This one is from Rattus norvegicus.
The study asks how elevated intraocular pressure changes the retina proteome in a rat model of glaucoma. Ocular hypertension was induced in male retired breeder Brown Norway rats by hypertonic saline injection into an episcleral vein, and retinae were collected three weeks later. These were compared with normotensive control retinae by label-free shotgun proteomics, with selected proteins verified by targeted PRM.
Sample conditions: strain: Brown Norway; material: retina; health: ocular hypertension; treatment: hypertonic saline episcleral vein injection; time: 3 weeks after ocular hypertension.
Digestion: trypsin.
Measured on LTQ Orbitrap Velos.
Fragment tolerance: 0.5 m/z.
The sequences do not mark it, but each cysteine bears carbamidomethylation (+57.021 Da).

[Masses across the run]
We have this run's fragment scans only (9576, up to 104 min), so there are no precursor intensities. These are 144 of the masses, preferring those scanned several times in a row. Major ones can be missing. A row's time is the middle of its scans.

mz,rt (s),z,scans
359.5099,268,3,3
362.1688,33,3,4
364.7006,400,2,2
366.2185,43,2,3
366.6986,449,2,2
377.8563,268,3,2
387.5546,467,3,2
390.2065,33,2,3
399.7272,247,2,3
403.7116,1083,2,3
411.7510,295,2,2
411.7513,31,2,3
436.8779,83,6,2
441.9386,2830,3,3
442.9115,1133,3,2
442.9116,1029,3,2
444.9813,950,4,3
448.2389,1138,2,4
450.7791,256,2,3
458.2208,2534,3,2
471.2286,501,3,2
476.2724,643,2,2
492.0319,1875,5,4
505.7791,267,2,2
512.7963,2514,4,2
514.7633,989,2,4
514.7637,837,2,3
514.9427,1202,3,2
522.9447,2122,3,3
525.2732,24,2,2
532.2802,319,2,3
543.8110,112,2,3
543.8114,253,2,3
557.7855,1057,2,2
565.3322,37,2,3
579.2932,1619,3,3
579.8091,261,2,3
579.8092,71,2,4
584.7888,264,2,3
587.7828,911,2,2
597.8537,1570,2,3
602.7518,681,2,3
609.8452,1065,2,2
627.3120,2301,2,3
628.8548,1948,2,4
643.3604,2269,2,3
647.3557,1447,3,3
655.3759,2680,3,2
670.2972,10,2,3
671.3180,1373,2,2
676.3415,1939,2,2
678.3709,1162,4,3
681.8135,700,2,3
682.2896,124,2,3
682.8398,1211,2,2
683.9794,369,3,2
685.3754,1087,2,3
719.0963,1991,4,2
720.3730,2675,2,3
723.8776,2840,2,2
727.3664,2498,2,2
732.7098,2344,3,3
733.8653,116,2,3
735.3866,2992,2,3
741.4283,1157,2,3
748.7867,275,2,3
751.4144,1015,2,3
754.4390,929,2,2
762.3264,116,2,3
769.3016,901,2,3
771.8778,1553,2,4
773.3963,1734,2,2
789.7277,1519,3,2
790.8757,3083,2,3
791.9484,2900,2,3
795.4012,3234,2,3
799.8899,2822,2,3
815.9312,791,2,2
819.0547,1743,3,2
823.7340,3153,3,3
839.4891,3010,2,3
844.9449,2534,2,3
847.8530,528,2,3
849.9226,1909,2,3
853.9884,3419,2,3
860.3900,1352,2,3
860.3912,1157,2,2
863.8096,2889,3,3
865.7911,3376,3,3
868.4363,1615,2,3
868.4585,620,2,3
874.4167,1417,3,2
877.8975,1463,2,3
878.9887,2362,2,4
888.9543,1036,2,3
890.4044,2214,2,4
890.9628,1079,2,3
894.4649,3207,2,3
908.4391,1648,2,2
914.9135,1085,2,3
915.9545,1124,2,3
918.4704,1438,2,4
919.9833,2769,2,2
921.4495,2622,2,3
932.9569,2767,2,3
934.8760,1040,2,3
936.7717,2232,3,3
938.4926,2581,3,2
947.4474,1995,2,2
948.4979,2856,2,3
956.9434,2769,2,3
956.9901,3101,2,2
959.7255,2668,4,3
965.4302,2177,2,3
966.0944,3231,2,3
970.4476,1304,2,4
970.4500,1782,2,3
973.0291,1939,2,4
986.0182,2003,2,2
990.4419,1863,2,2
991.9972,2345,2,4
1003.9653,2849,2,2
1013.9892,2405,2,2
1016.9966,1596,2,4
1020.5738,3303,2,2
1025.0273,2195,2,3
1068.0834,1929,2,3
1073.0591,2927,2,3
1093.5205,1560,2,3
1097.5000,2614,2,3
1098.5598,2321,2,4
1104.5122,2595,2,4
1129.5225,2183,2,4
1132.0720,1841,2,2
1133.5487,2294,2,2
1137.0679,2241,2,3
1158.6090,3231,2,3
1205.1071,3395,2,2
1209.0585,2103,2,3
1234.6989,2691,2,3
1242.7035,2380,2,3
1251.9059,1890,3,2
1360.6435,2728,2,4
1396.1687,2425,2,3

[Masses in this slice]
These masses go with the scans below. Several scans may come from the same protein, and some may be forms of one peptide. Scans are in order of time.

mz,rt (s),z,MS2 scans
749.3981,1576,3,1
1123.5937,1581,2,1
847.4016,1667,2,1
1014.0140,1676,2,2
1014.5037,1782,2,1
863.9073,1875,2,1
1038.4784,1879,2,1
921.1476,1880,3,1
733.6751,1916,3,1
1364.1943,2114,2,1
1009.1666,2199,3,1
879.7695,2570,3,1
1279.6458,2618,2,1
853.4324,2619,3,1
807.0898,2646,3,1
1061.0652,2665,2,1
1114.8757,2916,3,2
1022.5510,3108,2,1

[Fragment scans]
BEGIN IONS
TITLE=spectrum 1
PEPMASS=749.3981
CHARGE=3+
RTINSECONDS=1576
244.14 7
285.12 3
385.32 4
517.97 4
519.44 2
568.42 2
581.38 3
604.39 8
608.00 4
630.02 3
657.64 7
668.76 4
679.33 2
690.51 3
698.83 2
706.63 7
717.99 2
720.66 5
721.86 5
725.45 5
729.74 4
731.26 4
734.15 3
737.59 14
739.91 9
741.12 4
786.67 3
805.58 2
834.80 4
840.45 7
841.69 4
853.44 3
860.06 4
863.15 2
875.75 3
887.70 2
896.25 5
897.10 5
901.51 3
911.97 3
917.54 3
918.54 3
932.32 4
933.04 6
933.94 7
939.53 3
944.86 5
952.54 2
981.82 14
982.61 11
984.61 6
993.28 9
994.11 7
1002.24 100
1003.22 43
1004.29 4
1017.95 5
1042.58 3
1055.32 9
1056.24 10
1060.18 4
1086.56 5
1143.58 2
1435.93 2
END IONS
Fragment ions: 244.14 (y2 +PK), 805.58 (y7), 981.82 (y18^2+), 1055.32 (y19^2+ +F), 285.12 (b2 +HF), 568.42 (b5 +VAL), 1086.56 (b10), 608.00 (b11^2+ +K), 1002.24 (b18^2+), 853.44 (b8-17), 993.28 (b18-18^2+)
Shortlist:
* HFVALSTNTDKVKEFGIDPK, 99%

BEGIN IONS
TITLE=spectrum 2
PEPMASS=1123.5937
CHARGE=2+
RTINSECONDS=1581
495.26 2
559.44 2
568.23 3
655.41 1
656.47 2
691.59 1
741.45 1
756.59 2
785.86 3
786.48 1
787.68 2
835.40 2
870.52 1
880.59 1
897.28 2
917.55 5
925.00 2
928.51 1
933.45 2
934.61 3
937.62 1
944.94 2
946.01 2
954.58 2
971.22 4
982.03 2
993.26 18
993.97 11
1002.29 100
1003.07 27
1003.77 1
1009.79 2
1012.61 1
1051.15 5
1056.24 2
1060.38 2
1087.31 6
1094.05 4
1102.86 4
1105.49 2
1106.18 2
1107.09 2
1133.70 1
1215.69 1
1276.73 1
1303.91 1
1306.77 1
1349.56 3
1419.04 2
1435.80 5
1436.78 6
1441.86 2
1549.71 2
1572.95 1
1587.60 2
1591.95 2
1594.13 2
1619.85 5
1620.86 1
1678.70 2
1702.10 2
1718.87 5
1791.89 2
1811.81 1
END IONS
Fragment ions: 1591.95 (y14), 1678.70 (y15 +S), 568.23 (b5), 971.22 (b9), 785.86 (b14^2+), 1002.29 (b18^2+), 954.58 (b9-17), 993.97 (b18-17^2+)
Shortlist:
* HFVALSTNTDKVKEFGIDPK, 99%

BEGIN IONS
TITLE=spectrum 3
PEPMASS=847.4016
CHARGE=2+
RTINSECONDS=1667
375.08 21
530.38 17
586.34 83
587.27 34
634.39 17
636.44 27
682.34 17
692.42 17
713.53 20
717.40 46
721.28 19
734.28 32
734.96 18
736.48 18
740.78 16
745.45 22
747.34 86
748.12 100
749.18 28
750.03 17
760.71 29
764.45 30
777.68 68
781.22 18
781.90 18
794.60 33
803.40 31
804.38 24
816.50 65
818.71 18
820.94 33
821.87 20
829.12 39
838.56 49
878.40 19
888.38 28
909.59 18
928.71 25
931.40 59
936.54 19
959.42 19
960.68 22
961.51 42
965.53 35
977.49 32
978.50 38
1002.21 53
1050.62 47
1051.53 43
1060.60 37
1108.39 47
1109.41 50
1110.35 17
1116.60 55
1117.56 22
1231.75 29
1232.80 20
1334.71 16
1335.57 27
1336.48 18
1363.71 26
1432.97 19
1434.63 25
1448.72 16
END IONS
Fragment ions: 586.34 (y5), 717.40 (y6 +M), 816.50 (y7 +V), 931.40 (y8 +D), 530.38 (y9^2+ +K), 1116.60 (y10 +G), 1231.75 (y11 +D), 747.34 (y13^2+ +MM), 878.40 (b8), 977.49 (b9 +V), 1108.39 (b10 +M), 1334.71 (b12 +PE), 745.45 (b7-18), 959.42 (b9-18), 838.56 (precursor-18^2+), 587.27 (y5 M+1), 1117.56 (y10 M+1), 1232.80 (y11 M+1)
Shortlist:
* SIMMDGKDVMPEVNK, 99%

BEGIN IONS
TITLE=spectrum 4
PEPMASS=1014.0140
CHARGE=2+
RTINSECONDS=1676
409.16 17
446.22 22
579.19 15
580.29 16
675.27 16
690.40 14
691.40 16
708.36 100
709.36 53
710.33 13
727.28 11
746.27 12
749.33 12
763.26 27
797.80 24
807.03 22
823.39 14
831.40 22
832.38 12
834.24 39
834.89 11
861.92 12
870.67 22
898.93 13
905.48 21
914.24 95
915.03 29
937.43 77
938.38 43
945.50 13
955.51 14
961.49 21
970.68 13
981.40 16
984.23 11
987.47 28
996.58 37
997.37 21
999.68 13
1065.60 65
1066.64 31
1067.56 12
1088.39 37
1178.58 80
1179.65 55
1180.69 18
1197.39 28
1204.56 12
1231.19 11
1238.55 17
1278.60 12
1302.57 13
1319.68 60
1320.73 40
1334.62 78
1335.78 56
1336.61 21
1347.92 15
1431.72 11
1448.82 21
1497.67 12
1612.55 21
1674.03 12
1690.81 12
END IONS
Fragment ions: 409.16 (y3 +AYR), 579.19 (y5 +GI), 708.36 (y6 +E), 823.39 (y7 +D), 937.43 (y8 +N), 1065.60 (y9 +K), 1178.58 (y10 +L), 1334.62 (y12 +GV), 1497.67 (y13 +Y), 749.33 (y13^2+), 870.67 (y15^2+ +QN), 914.24 (y16^2+ +S), 970.68 (y17^2+ +L), 1204.56 (b11), 1319.68 (b12 +D), 1448.82 (b13 +E), 690.40 (y6-18), 691.40 (y6-17), 675.27 (b6-18), 831.40 (b8-18), 945.50 (b9-17), 1302.57 (b12-17), 1431.72 (b13-17), 709.36 (y6 M+1), 938.38 (y8 M+1), 1066.64 (y9 M+1), 1179.65 (y10 M+1), 1320.73 (b12 M+1), 1335.78 (y12 M+1)
Shortlist:
* SLSQNYGVLKNDEGIAYR, 99%

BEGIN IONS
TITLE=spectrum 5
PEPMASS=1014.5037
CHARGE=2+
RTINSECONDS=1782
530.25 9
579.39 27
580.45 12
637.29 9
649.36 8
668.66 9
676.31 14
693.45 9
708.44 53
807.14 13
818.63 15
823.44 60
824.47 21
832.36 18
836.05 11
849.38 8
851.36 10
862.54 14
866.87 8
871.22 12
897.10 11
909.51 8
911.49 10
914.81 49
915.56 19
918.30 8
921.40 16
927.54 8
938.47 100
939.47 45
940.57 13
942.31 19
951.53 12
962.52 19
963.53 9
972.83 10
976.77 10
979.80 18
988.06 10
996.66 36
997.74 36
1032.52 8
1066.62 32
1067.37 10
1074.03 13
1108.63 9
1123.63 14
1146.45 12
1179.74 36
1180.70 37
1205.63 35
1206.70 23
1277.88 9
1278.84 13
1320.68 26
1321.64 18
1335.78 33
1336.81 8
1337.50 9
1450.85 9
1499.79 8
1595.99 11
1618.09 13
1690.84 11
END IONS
Compared with scan 4, this peptide measures about 0.98 Da heavier. Shared peaks include that scan's y5, y6 and y7.
Fragment ions: 579.39 (y5), 708.44 (y6 +E), 823.44 (y7 +D), 938.47 (y8 +N[+0.9840]), 1066.62 (y9 +K), 1179.74 (y10 +L), 1278.84 (y11 +V), 1335.78 (y12 +G), 668.66 (y12^2+), 807.14 (y14^2+ +NY), 871.22 (y15^2+ +Q), 914.81 (y16^2+ +S), 530.25 (b5), 693.45 (b6 +Y), 849.38 (b8 +GV), 962.52 (b9 +L), 1205.63 (b11 +KN[+0.9840]), 1320.68 (b12 +D), 1690.84 (b16), 927.54 (b17^2+ +Y), 921.40 (y8-17), 676.31 (b6-17), 832.36 (b8-17), 580.45 (y5 M+1), 824.47 (y7 M+1), 939.47 (y8 M+1), 963.53 (b9 M+1), 1206.70 (b11 M+1), 1321.64 (b12 M+1), 1336.81 (y12 M+1)
Shortlist:
* SLSQNYGVLKN[+0.9840]DEGIAYR, 99%

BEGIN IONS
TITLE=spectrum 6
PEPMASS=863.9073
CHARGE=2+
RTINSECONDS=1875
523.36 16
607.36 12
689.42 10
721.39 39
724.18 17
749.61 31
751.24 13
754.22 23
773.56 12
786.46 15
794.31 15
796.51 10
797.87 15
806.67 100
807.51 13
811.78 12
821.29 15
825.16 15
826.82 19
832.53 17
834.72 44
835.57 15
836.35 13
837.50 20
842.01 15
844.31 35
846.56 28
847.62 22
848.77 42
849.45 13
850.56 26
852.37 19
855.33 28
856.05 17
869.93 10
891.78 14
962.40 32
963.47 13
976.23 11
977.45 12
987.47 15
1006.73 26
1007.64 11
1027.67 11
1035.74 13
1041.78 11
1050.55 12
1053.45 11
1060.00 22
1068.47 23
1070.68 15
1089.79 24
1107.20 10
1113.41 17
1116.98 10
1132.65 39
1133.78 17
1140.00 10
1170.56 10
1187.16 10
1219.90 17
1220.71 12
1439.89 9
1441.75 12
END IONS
Fragment ions: 607.36 (y5), 721.39 (y6 +N), 834.72 (y7 +I), 962.40 (y8 +K), 1132.65 (y10 +GL), 1219.90 (y11 +S), 749.61 (y13^2+ +MF), 806.67 (y14^2+ +N), 1006.73 (b9), 855.33 (precursor-18^2+), 835.57 (y7 M+1), 963.47 (y8 M+1), 1007.64 (b9 M+1), 1133.78 (y10 M+1), 1220.71 (y11 M+1)
Shortlist:
* DNMFSGLKINSTEDR, 99%

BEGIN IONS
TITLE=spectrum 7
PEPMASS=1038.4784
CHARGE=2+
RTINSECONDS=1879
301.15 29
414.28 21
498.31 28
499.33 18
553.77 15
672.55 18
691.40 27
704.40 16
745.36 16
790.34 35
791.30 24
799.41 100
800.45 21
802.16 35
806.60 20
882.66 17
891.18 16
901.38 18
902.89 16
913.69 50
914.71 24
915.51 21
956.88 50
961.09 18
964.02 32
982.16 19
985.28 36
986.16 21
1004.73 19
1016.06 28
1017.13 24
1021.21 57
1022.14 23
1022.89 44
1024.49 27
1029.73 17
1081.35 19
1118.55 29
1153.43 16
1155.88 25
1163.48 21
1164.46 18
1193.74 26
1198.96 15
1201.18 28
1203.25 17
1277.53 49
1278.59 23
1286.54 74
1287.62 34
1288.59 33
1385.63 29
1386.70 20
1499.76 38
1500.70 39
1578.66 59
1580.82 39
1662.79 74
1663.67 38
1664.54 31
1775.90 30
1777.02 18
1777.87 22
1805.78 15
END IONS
Fragment ions: 498.31 (y4), 799.41 (y7 +PGF), 1286.54 (y11), 1385.63 (y12 +V), 1499.76 (y13 +N), 1662.79 (y14 +Y), 1775.90 (y15 +I), 956.88 (y16^2+ +H), 301.15 (b2 +YH), 414.28 (b3 +I), 691.40 (b5 +YN), 790.34 (b6 +V), 1163.48 (b9 +DEE), 1277.53 (b10 +N), 1578.66 (b13 +PGF), 902.89 (b15^2+ +PE), 1024.49 (y9-18), 1029.73 (precursor-18^2+), 800.45 (y7 M+1), 1164.46 (b9 M+1), 1278.59 (b10 M+1), 1287.62 (y11 M+1), 1386.70 (y12 M+1), 1500.70 (y13 M+1), 1663.67 (y14 M+1), 1777.02 (y15 M+1)
Shortlist:
* YHIYNVDEENPGFPEPR, 99%

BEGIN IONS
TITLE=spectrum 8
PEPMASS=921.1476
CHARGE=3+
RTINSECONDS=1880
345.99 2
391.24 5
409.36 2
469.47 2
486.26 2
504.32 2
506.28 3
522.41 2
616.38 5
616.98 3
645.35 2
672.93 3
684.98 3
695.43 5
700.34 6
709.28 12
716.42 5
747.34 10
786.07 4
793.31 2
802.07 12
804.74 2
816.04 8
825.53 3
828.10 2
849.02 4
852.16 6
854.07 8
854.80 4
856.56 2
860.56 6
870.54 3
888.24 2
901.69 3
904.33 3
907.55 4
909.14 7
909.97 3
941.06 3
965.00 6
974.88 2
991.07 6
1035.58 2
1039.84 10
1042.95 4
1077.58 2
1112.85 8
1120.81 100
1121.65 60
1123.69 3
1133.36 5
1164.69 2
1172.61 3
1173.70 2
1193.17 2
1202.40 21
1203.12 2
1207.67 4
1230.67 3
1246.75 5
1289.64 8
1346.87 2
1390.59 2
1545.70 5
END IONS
Fragment ions: 1230.67 (y12), 672.93 (y13^2+ +N), 1120.81 (y23^2+), 747.34 (y23^3+), 802.07 (y24^3+ +Y), 1289.64 (y26^2+ +SS), 1346.87 (b14), 504.32 (b5-18), 709.28 (b15^2+ or y22-18^3+), 1202.40 (y24^2+ or b25^2+)
Shortlist:
* LASSYPSQAGVALTANPGPSVPLHSSPR, 90%

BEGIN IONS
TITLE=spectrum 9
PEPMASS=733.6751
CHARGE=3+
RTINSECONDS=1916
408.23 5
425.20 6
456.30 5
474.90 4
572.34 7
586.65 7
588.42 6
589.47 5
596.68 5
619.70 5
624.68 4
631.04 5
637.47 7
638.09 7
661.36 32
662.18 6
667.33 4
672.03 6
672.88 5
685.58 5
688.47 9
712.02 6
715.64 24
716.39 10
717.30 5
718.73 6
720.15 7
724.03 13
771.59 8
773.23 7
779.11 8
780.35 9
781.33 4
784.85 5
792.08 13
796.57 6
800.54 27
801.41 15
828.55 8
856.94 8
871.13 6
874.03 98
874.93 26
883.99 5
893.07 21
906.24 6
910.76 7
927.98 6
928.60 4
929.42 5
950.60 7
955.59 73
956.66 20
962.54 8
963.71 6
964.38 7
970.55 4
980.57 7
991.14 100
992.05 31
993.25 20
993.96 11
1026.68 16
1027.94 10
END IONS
Fragment ions: 800.54 (y14^2+), 874.03 (y15^2+ +F), 955.59 (y16^2+ +Y), 991.14 (y17^2+ +A), 661.36 (y17^3+), 1026.68 (y18^2+ +A), 688.47 (b12^2+)
Shortlist:
* FAAYFQQGDMESN[+0.9840]GKYITK, 65%
* FAAYFQ[+0.9840]QGDMESNGKYITK, 5%
* FAAYFQQ[+0.9840]GDMESNGKYITK, 5%
* something else, 25%

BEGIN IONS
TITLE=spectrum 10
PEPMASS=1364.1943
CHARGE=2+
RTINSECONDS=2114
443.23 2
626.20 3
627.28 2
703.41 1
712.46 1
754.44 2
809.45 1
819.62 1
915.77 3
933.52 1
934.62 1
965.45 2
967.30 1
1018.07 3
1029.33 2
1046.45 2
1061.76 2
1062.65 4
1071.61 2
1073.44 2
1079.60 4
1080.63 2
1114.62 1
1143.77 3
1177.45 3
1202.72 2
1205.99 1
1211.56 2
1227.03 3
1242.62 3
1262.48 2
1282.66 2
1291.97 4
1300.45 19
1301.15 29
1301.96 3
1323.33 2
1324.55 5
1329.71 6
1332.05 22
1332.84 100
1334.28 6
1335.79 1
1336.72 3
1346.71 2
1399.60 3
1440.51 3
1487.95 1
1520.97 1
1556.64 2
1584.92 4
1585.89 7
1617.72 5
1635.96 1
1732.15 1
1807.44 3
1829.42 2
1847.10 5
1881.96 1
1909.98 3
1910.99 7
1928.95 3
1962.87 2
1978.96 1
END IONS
Fragment ions: 443.23 (y4), 933.52 (y8), 1143.77 (y10 +PI), 1585.89 (y14), 1399.60 (b11), 1584.92 (b13 +GQ), 1909.98 (b16 +PID)
Shortlist:
* LLIEM[+15.9949]EQRLEQGQPIDDLM[+15.9949]PAQK, 90%

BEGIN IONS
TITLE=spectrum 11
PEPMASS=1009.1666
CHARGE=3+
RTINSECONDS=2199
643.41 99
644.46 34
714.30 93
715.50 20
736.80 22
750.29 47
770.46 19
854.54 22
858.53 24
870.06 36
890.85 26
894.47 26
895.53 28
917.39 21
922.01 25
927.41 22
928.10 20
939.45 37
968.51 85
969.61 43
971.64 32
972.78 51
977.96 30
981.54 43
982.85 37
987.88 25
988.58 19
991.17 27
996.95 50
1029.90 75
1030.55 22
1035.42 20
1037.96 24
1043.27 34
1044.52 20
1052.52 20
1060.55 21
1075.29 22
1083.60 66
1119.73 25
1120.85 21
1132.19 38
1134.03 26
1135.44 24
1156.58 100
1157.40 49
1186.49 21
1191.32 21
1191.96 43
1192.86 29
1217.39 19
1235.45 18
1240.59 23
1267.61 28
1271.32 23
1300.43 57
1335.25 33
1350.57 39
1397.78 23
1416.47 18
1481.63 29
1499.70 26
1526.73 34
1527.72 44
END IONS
Fragment ions: 643.41 (y6), 714.30 (y7 +A), 971.64 (y10 +TGV), 1499.70 (y15), 750.29 (y15^2+), 1029.90 (y21^2+), 770.46 (b7), 968.51 (b9 +VV), 1083.60 (b10 +D), 1267.61 (b12 +PS), 1526.73 (b15 +STA), 927.41 (b18^2+ +PTE), 1156.58 (b23^2+), 1191.96 (b24^2+ +A), 1240.59 (b25^2+ +P), 1119.73 (y23-18^2+), 644.46 (y6 M+1), 969.61 (b9 M+1)
Shortlist:
* QVAPTCLVVDPSSTAPTENSTGVAPGSLNR, 90%

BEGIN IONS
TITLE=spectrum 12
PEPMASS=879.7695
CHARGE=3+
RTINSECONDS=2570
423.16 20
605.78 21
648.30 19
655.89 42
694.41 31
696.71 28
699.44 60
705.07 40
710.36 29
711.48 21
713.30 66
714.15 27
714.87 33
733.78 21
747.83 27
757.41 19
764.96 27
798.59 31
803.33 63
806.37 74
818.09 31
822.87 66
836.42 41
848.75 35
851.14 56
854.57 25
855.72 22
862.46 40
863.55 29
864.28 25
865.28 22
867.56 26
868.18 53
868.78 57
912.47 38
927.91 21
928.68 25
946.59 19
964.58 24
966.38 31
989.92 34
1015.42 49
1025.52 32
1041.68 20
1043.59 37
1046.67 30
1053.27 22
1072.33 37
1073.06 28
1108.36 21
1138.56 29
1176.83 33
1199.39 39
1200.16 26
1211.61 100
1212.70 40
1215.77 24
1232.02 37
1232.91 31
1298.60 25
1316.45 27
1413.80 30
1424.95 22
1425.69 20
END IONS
Fragment ions: 798.59 (y6), 912.47 (y7 +N), 1025.52 (y8 +I), 1211.61 (y9 +W), 655.89 (y10^2+ +V), 836.42 (y13^2+ +TFL), 1015.42 (y16^2+ +DNK), 1072.33 (y17^2+ +N), 822.87 (y19^3+ +WH), 1425.69 (b12), 713.30 (b12^2+), 806.37 (b13^2+ +W), 1232.02 (b20^2+), 1212.70 (y9 M+1)
Shortlist:
* GIWHNDNKTFLVWINEEDHLR selected as M+1, 50%
* GIWHNDN[+0.9840]KTFLVWINEEDHLR, 10%
* something else, 40%

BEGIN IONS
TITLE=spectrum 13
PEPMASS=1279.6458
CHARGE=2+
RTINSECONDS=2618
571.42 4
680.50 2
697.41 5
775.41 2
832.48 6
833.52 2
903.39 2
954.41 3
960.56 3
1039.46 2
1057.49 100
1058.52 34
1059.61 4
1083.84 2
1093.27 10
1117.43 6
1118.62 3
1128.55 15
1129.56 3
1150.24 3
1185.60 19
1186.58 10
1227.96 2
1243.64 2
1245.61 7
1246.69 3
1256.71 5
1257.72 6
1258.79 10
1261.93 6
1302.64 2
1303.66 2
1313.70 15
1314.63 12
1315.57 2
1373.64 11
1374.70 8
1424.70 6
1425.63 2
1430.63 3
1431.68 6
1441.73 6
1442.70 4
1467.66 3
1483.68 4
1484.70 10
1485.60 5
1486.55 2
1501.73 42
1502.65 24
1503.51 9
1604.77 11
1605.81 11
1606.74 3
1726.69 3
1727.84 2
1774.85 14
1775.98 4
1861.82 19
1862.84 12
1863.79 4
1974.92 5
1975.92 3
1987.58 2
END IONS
Fragment ions: 571.42 (y6), 775.41 (y8 +GF), 832.48 (y9 +G), 903.39 (y10 +A), 960.56 (y11 +G), 1057.49 (y12 +P), 1128.55 (y13 +A), 1185.60 (y14 +G), 1256.71 (y15 +A), 1313.70 (y16 +G), 1441.73 (y17 +Q), 1604.77 (y18 +Y), 1774.85 (y20 +GL), 1861.82 (y21 +S), 1974.92 (y22 +I), 1093.27 (y24^2+ +PI), 1150.24 (y25^2+ +N), 697.41 (b6), 954.41 (b9 +SGL), 1117.43 (b10 +Y), 1245.61 (b11 +Q), 1302.64 (b12 +G), 1373.64 (b13 +A), 1430.63 (b14 +G), 1501.73 (b15 +A), 1726.69 (b18 +PGA), 1039.46 (y12-18), 1424.70 (y17-17), 1483.68 (b15-18), 1484.70 (b15-17), 833.52 (y9 M+1), 1058.52 (y12 M+1), 1118.62 (b10 M+1), 1129.56 (y13 M+1), 1186.58 (y14 M+1), 1246.69 (b11 M+1), 1314.63 (y16 M+1), 1374.70 (b13 M+1), 1425.63 (y17-17 M+1), 1442.70 (y17 M+1), 1485.60 (b15-17 M+1), 1502.65 (b15 M+1), 1605.81 (y18 M+1), 1727.84 (b18 M+1), 1775.98 (y20 M+1), 1862.84 (y21 M+1), 1975.92 (y22 M+1)
Shortlist:
* VCNPIISGLYQGAGAPGAGGFGAQAPK, 99%

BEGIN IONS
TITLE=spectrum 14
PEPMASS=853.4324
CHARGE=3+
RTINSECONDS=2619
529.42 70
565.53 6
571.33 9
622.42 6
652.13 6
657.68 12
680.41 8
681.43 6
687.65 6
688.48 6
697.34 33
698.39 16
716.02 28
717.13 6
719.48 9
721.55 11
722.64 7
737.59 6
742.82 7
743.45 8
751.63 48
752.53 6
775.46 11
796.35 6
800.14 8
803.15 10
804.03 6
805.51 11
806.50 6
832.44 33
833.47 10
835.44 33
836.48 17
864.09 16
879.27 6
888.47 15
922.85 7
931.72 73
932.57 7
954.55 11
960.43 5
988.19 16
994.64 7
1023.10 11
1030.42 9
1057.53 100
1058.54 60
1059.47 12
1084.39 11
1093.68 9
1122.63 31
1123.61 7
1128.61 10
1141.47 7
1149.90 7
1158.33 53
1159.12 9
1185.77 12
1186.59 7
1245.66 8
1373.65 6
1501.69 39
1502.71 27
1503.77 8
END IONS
Same neutral mass as scan 13, in a different charge state and at about the same time. Shared peaks include scan 13's b13, b15, y6, y8, y9, y11, y12 and y13.
Fragment ions: 571.33 (y6), 775.46 (y8 +GF), 832.44 (y9 +G), 960.43 (y11 +GA), 1057.53 (y12 +P), 529.42 (y12^2+), 1128.61 (y13 +A), 657.68 (y16^2+ +GAG), 721.55 (y17^2+ +Q), 803.15 (y18^2+ +Y), 931.72 (y21^2+ +SGL), 988.19 (y22^2+ +I), 697.34 (b6), 954.55 (b9 +SGL), 1245.66 (b11 +YQ), 1373.65 (b13 +GA), 716.02 (b14^2+ +G), 1501.69 (b15 +A), 751.63 (b15^2+), 800.14 (b16^2+ +P), 864.09 (b18^2+ +GA), 994.64 (b21^2+ +GGF), 1023.10 (b22^2+ +G), 1122.63 (b24^2+ +AQ), 1158.33 (b25^2+ +A), 680.41 (b6-17), 698.39 (b6 M+1), 833.47 (y9 M+1), 1502.71 (b15 M+1)
Shortlist:
* VCNPIISGLYQGAGAPGAGGFGAQAPK, 99%

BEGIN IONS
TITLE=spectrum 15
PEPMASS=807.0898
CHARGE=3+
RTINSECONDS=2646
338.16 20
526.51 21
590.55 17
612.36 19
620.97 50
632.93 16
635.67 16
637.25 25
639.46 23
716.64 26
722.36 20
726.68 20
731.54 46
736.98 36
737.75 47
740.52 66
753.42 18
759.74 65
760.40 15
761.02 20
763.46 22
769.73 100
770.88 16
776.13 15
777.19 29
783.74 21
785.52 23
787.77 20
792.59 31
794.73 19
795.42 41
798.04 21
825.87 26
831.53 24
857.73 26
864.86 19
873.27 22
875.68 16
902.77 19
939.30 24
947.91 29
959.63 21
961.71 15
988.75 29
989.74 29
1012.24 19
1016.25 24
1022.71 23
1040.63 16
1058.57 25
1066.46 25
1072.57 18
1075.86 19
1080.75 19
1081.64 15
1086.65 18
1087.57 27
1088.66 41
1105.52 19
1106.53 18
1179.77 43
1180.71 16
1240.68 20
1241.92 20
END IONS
Fragment ions: 338.16 (y2 +YR), 716.64 (y6), 831.53 (y7 +D), 959.63 (y8 +Q), 1072.57 (y9 +L), 1240.68 (y11 +PA), 620.97 (y11^2+), 947.91 (y17^2+), 1012.24 (y18^2+ +E), 1105.52 (y19^2+ +W), 526.51 (b4), 753.42 (b6 +QV), 1066.46 (b9 +QGQ), 1179.77 (b10 +L), 590.55 (b10^2+), 795.42 (b14^2+), 769.73 (y20^3+ or y14^2+), 1180.71 (b10 M+1)
Shortlist:
* IPWEQVQGQLPALQDAGHLYR, 99%

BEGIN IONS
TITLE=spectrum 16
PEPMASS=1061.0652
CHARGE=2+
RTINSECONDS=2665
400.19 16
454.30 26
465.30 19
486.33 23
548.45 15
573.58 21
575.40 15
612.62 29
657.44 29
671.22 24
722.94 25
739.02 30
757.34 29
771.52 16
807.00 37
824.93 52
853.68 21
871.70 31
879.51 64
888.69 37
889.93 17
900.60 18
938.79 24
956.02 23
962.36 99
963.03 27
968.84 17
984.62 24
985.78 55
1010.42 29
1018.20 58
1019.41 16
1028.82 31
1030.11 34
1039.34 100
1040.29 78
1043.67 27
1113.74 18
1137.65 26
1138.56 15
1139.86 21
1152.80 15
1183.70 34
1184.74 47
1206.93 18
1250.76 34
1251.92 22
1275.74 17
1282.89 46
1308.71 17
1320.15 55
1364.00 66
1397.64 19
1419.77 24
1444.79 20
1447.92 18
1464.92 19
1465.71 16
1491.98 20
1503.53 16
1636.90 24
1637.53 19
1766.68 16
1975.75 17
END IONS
Fragment ions: 486.33 (y4), 657.44 (y6 +GN), 871.70 (y8 +LT), 984.62 (y9 +L), 1183.70 (y11 +AQ), 1282.89 (y12 +V), 1419.77 (y13 +H), 824.93 (y15^2+ +VE), 888.69 (y16^2+ +Q), 962.36 (y17^2+ +F), 573.58 (b5), 938.79 (b8 +EHV), 1137.65 (b10 +AQ), 1250.76 (b11 +L), 1364.00 (b12 +L), 1464.92 (b13 +T), 853.68 (y8-18), 1447.92 (b13-17), 1138.56 (b10 M+1), 1251.92 (b11 M+1)
Shortlist:
* TPFQVEHVAQLLTGNPELK, 90%

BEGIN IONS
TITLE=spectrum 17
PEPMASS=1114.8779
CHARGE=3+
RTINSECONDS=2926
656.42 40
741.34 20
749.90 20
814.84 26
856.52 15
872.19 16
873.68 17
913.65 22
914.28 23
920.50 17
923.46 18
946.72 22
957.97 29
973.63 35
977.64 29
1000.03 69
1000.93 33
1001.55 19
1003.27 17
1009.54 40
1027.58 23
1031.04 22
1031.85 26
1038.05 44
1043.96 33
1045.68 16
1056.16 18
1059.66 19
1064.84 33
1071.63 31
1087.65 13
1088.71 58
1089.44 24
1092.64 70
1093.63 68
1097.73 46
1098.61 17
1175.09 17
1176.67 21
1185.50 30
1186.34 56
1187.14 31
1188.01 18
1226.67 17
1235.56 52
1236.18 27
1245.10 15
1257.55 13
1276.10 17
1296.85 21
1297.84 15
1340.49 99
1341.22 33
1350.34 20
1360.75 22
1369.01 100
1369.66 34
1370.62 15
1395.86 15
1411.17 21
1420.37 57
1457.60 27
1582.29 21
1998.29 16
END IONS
Fragment ions: 1088.71 (y9), 872.19 (y15^2+), 1998.29 (y18 +PGT), 1092.64 (y20^2+ +GE), 1185.50 (y21^2+ +W), 1340.49 (y24^2+ +PIV), 1369.01 (y25^2+ +G), 946.72 (y26^3+ +T), 1043.96 (y28^3+ +YQ), 973.63 (b9), 1176.67 (y21-18^2+), 856.52 (b8-18), 1045.68 (b20-18^2+), 1235.56 (y10 or y22^2+)
Shortlist:
* VDYQTGPIVWGEPGTNGQHAFYQLIHQ[+0.9840]GTK, 30%
* VDYQTGPIVWGEPGTNGQHAFYQ[+0.9840]LIHQGTK, 25%
* VDYQTGPIVWGEPGTN[+0.9840]GQHAFYQLIHQGTK, 25%
* VDYQTGPIVWGEPGTNGQ[+0.9840]HAFYQLIHQGTK, 5%
* something else, 15%

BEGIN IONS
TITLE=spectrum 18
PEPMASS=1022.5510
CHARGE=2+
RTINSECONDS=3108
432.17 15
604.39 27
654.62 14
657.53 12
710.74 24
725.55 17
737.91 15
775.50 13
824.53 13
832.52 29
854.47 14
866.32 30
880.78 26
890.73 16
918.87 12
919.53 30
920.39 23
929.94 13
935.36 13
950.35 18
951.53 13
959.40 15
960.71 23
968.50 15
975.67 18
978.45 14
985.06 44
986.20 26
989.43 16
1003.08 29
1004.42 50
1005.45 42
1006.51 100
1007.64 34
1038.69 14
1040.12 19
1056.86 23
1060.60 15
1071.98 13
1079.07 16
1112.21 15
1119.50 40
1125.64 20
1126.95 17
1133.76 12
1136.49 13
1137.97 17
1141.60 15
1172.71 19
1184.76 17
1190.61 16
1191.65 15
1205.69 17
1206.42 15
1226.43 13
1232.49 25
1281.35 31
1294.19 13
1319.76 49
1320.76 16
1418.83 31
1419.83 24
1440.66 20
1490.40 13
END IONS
Fragment ions: 604.39 (y6), 832.52 (y8 +LD), 919.53 (y9 +S), 1006.51 (y10 +S), 1119.50 (y11 +L), 1190.61 (y12 +A), 1319.76 (y13 +E), 1418.83 (y14 +V), 866.32 (y17^2+ +KLA), 725.55 (b7), 1038.69 (b10 +EAL), 1125.64 (b11 +S), 1172.71 (y12-18), 1184.76 (a12), 1007.64 (y10 M+1), 1191.65 (y12 M+1), 1320.76 (y13 M+1), 1419.83 (y14 M+1)
Shortlist:
* AIEKLAVEALSSLDGDLSGR, 99%

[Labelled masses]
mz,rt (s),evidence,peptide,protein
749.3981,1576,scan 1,HFVALSTNTDKVKEFGIDPK,Gpi
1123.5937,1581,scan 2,HFVALSTNTDKVKEFGIDPK,Gpi
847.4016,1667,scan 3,SIMMDGKDVMPEVNK,Gpi
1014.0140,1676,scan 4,SLSQNYGVLKNDEGIAYR,Prdx2
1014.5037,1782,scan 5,SLSQNYGVLKN[+0.9840]DEGIAYR,Prdx2
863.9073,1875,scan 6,DNMFSGLKINSTEDR,Gpi
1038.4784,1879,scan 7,YHIYNVDEENPGFPEPR,Grk1
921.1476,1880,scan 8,LASSYPSQAGVALTANPGPSVPLHSSPR,Ctbp2 (or a close relative)
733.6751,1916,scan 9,FAAYFQQGDMESN[+0.9840]GKYITK (uncertain),"Gpi, if the peptide is right"
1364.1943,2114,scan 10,LLIEM[+15.9949]EQRLEQGQPIDDLM[+15.9949]PAQK,Ckb
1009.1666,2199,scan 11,QVAPTCLVVDPSSTAPTENSTGVAPGSLNR,Ctbp2
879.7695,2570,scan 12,GIWHNDNKTFLVWINEEDHLR selected as M+1 (uncertain),"Ckb, if the peptide is right"
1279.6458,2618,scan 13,VCNPIISGLYQGAGAPGAGGFGAQAPK,Hspa1b
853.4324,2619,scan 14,VCNPIISGLYQGAGAPGAGGFGAQAPK,Hspa1b
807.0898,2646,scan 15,IPWEQVQGQLPALQDAGHLYR,Ctbp2
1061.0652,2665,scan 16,TPFQVEHVAQLLTGNPELK,Dcps
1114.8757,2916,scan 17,VDYQTGPIVWGEPGTNGQHAFYQLIHQ[+0.9840]GTK (site uncertain),Gpi
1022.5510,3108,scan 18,AIEKLAVEALSSLDGDLSGR,Ckb

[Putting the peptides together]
- Scans 1, 2, 3, 6 and 17: 4 peptides of Glucose-6-phosphate isomerase (Gpi, Q6P6V0). These scans cover residues 82-96, 110-124, 242-261 and 371-400 of its 558 residues. Scan 9 may belong here too.
- Scans 8, 11 and 15: 3 peptides of Isoform 2 of C-terminal-binding protein 2 (Ctbp2, Q9EQH5-2). These scans cover residues 138-158, 220-249 and 452-479 of its 988 residues. 1 of the peptides could also come from a close relative.
- Scans 10 and 18: 2 peptides of Creatine kinase B-type (Ckb, P07335). These scans cover residues 153-172 and 359-381 of its 381 residues. Scan 12 may belong here too.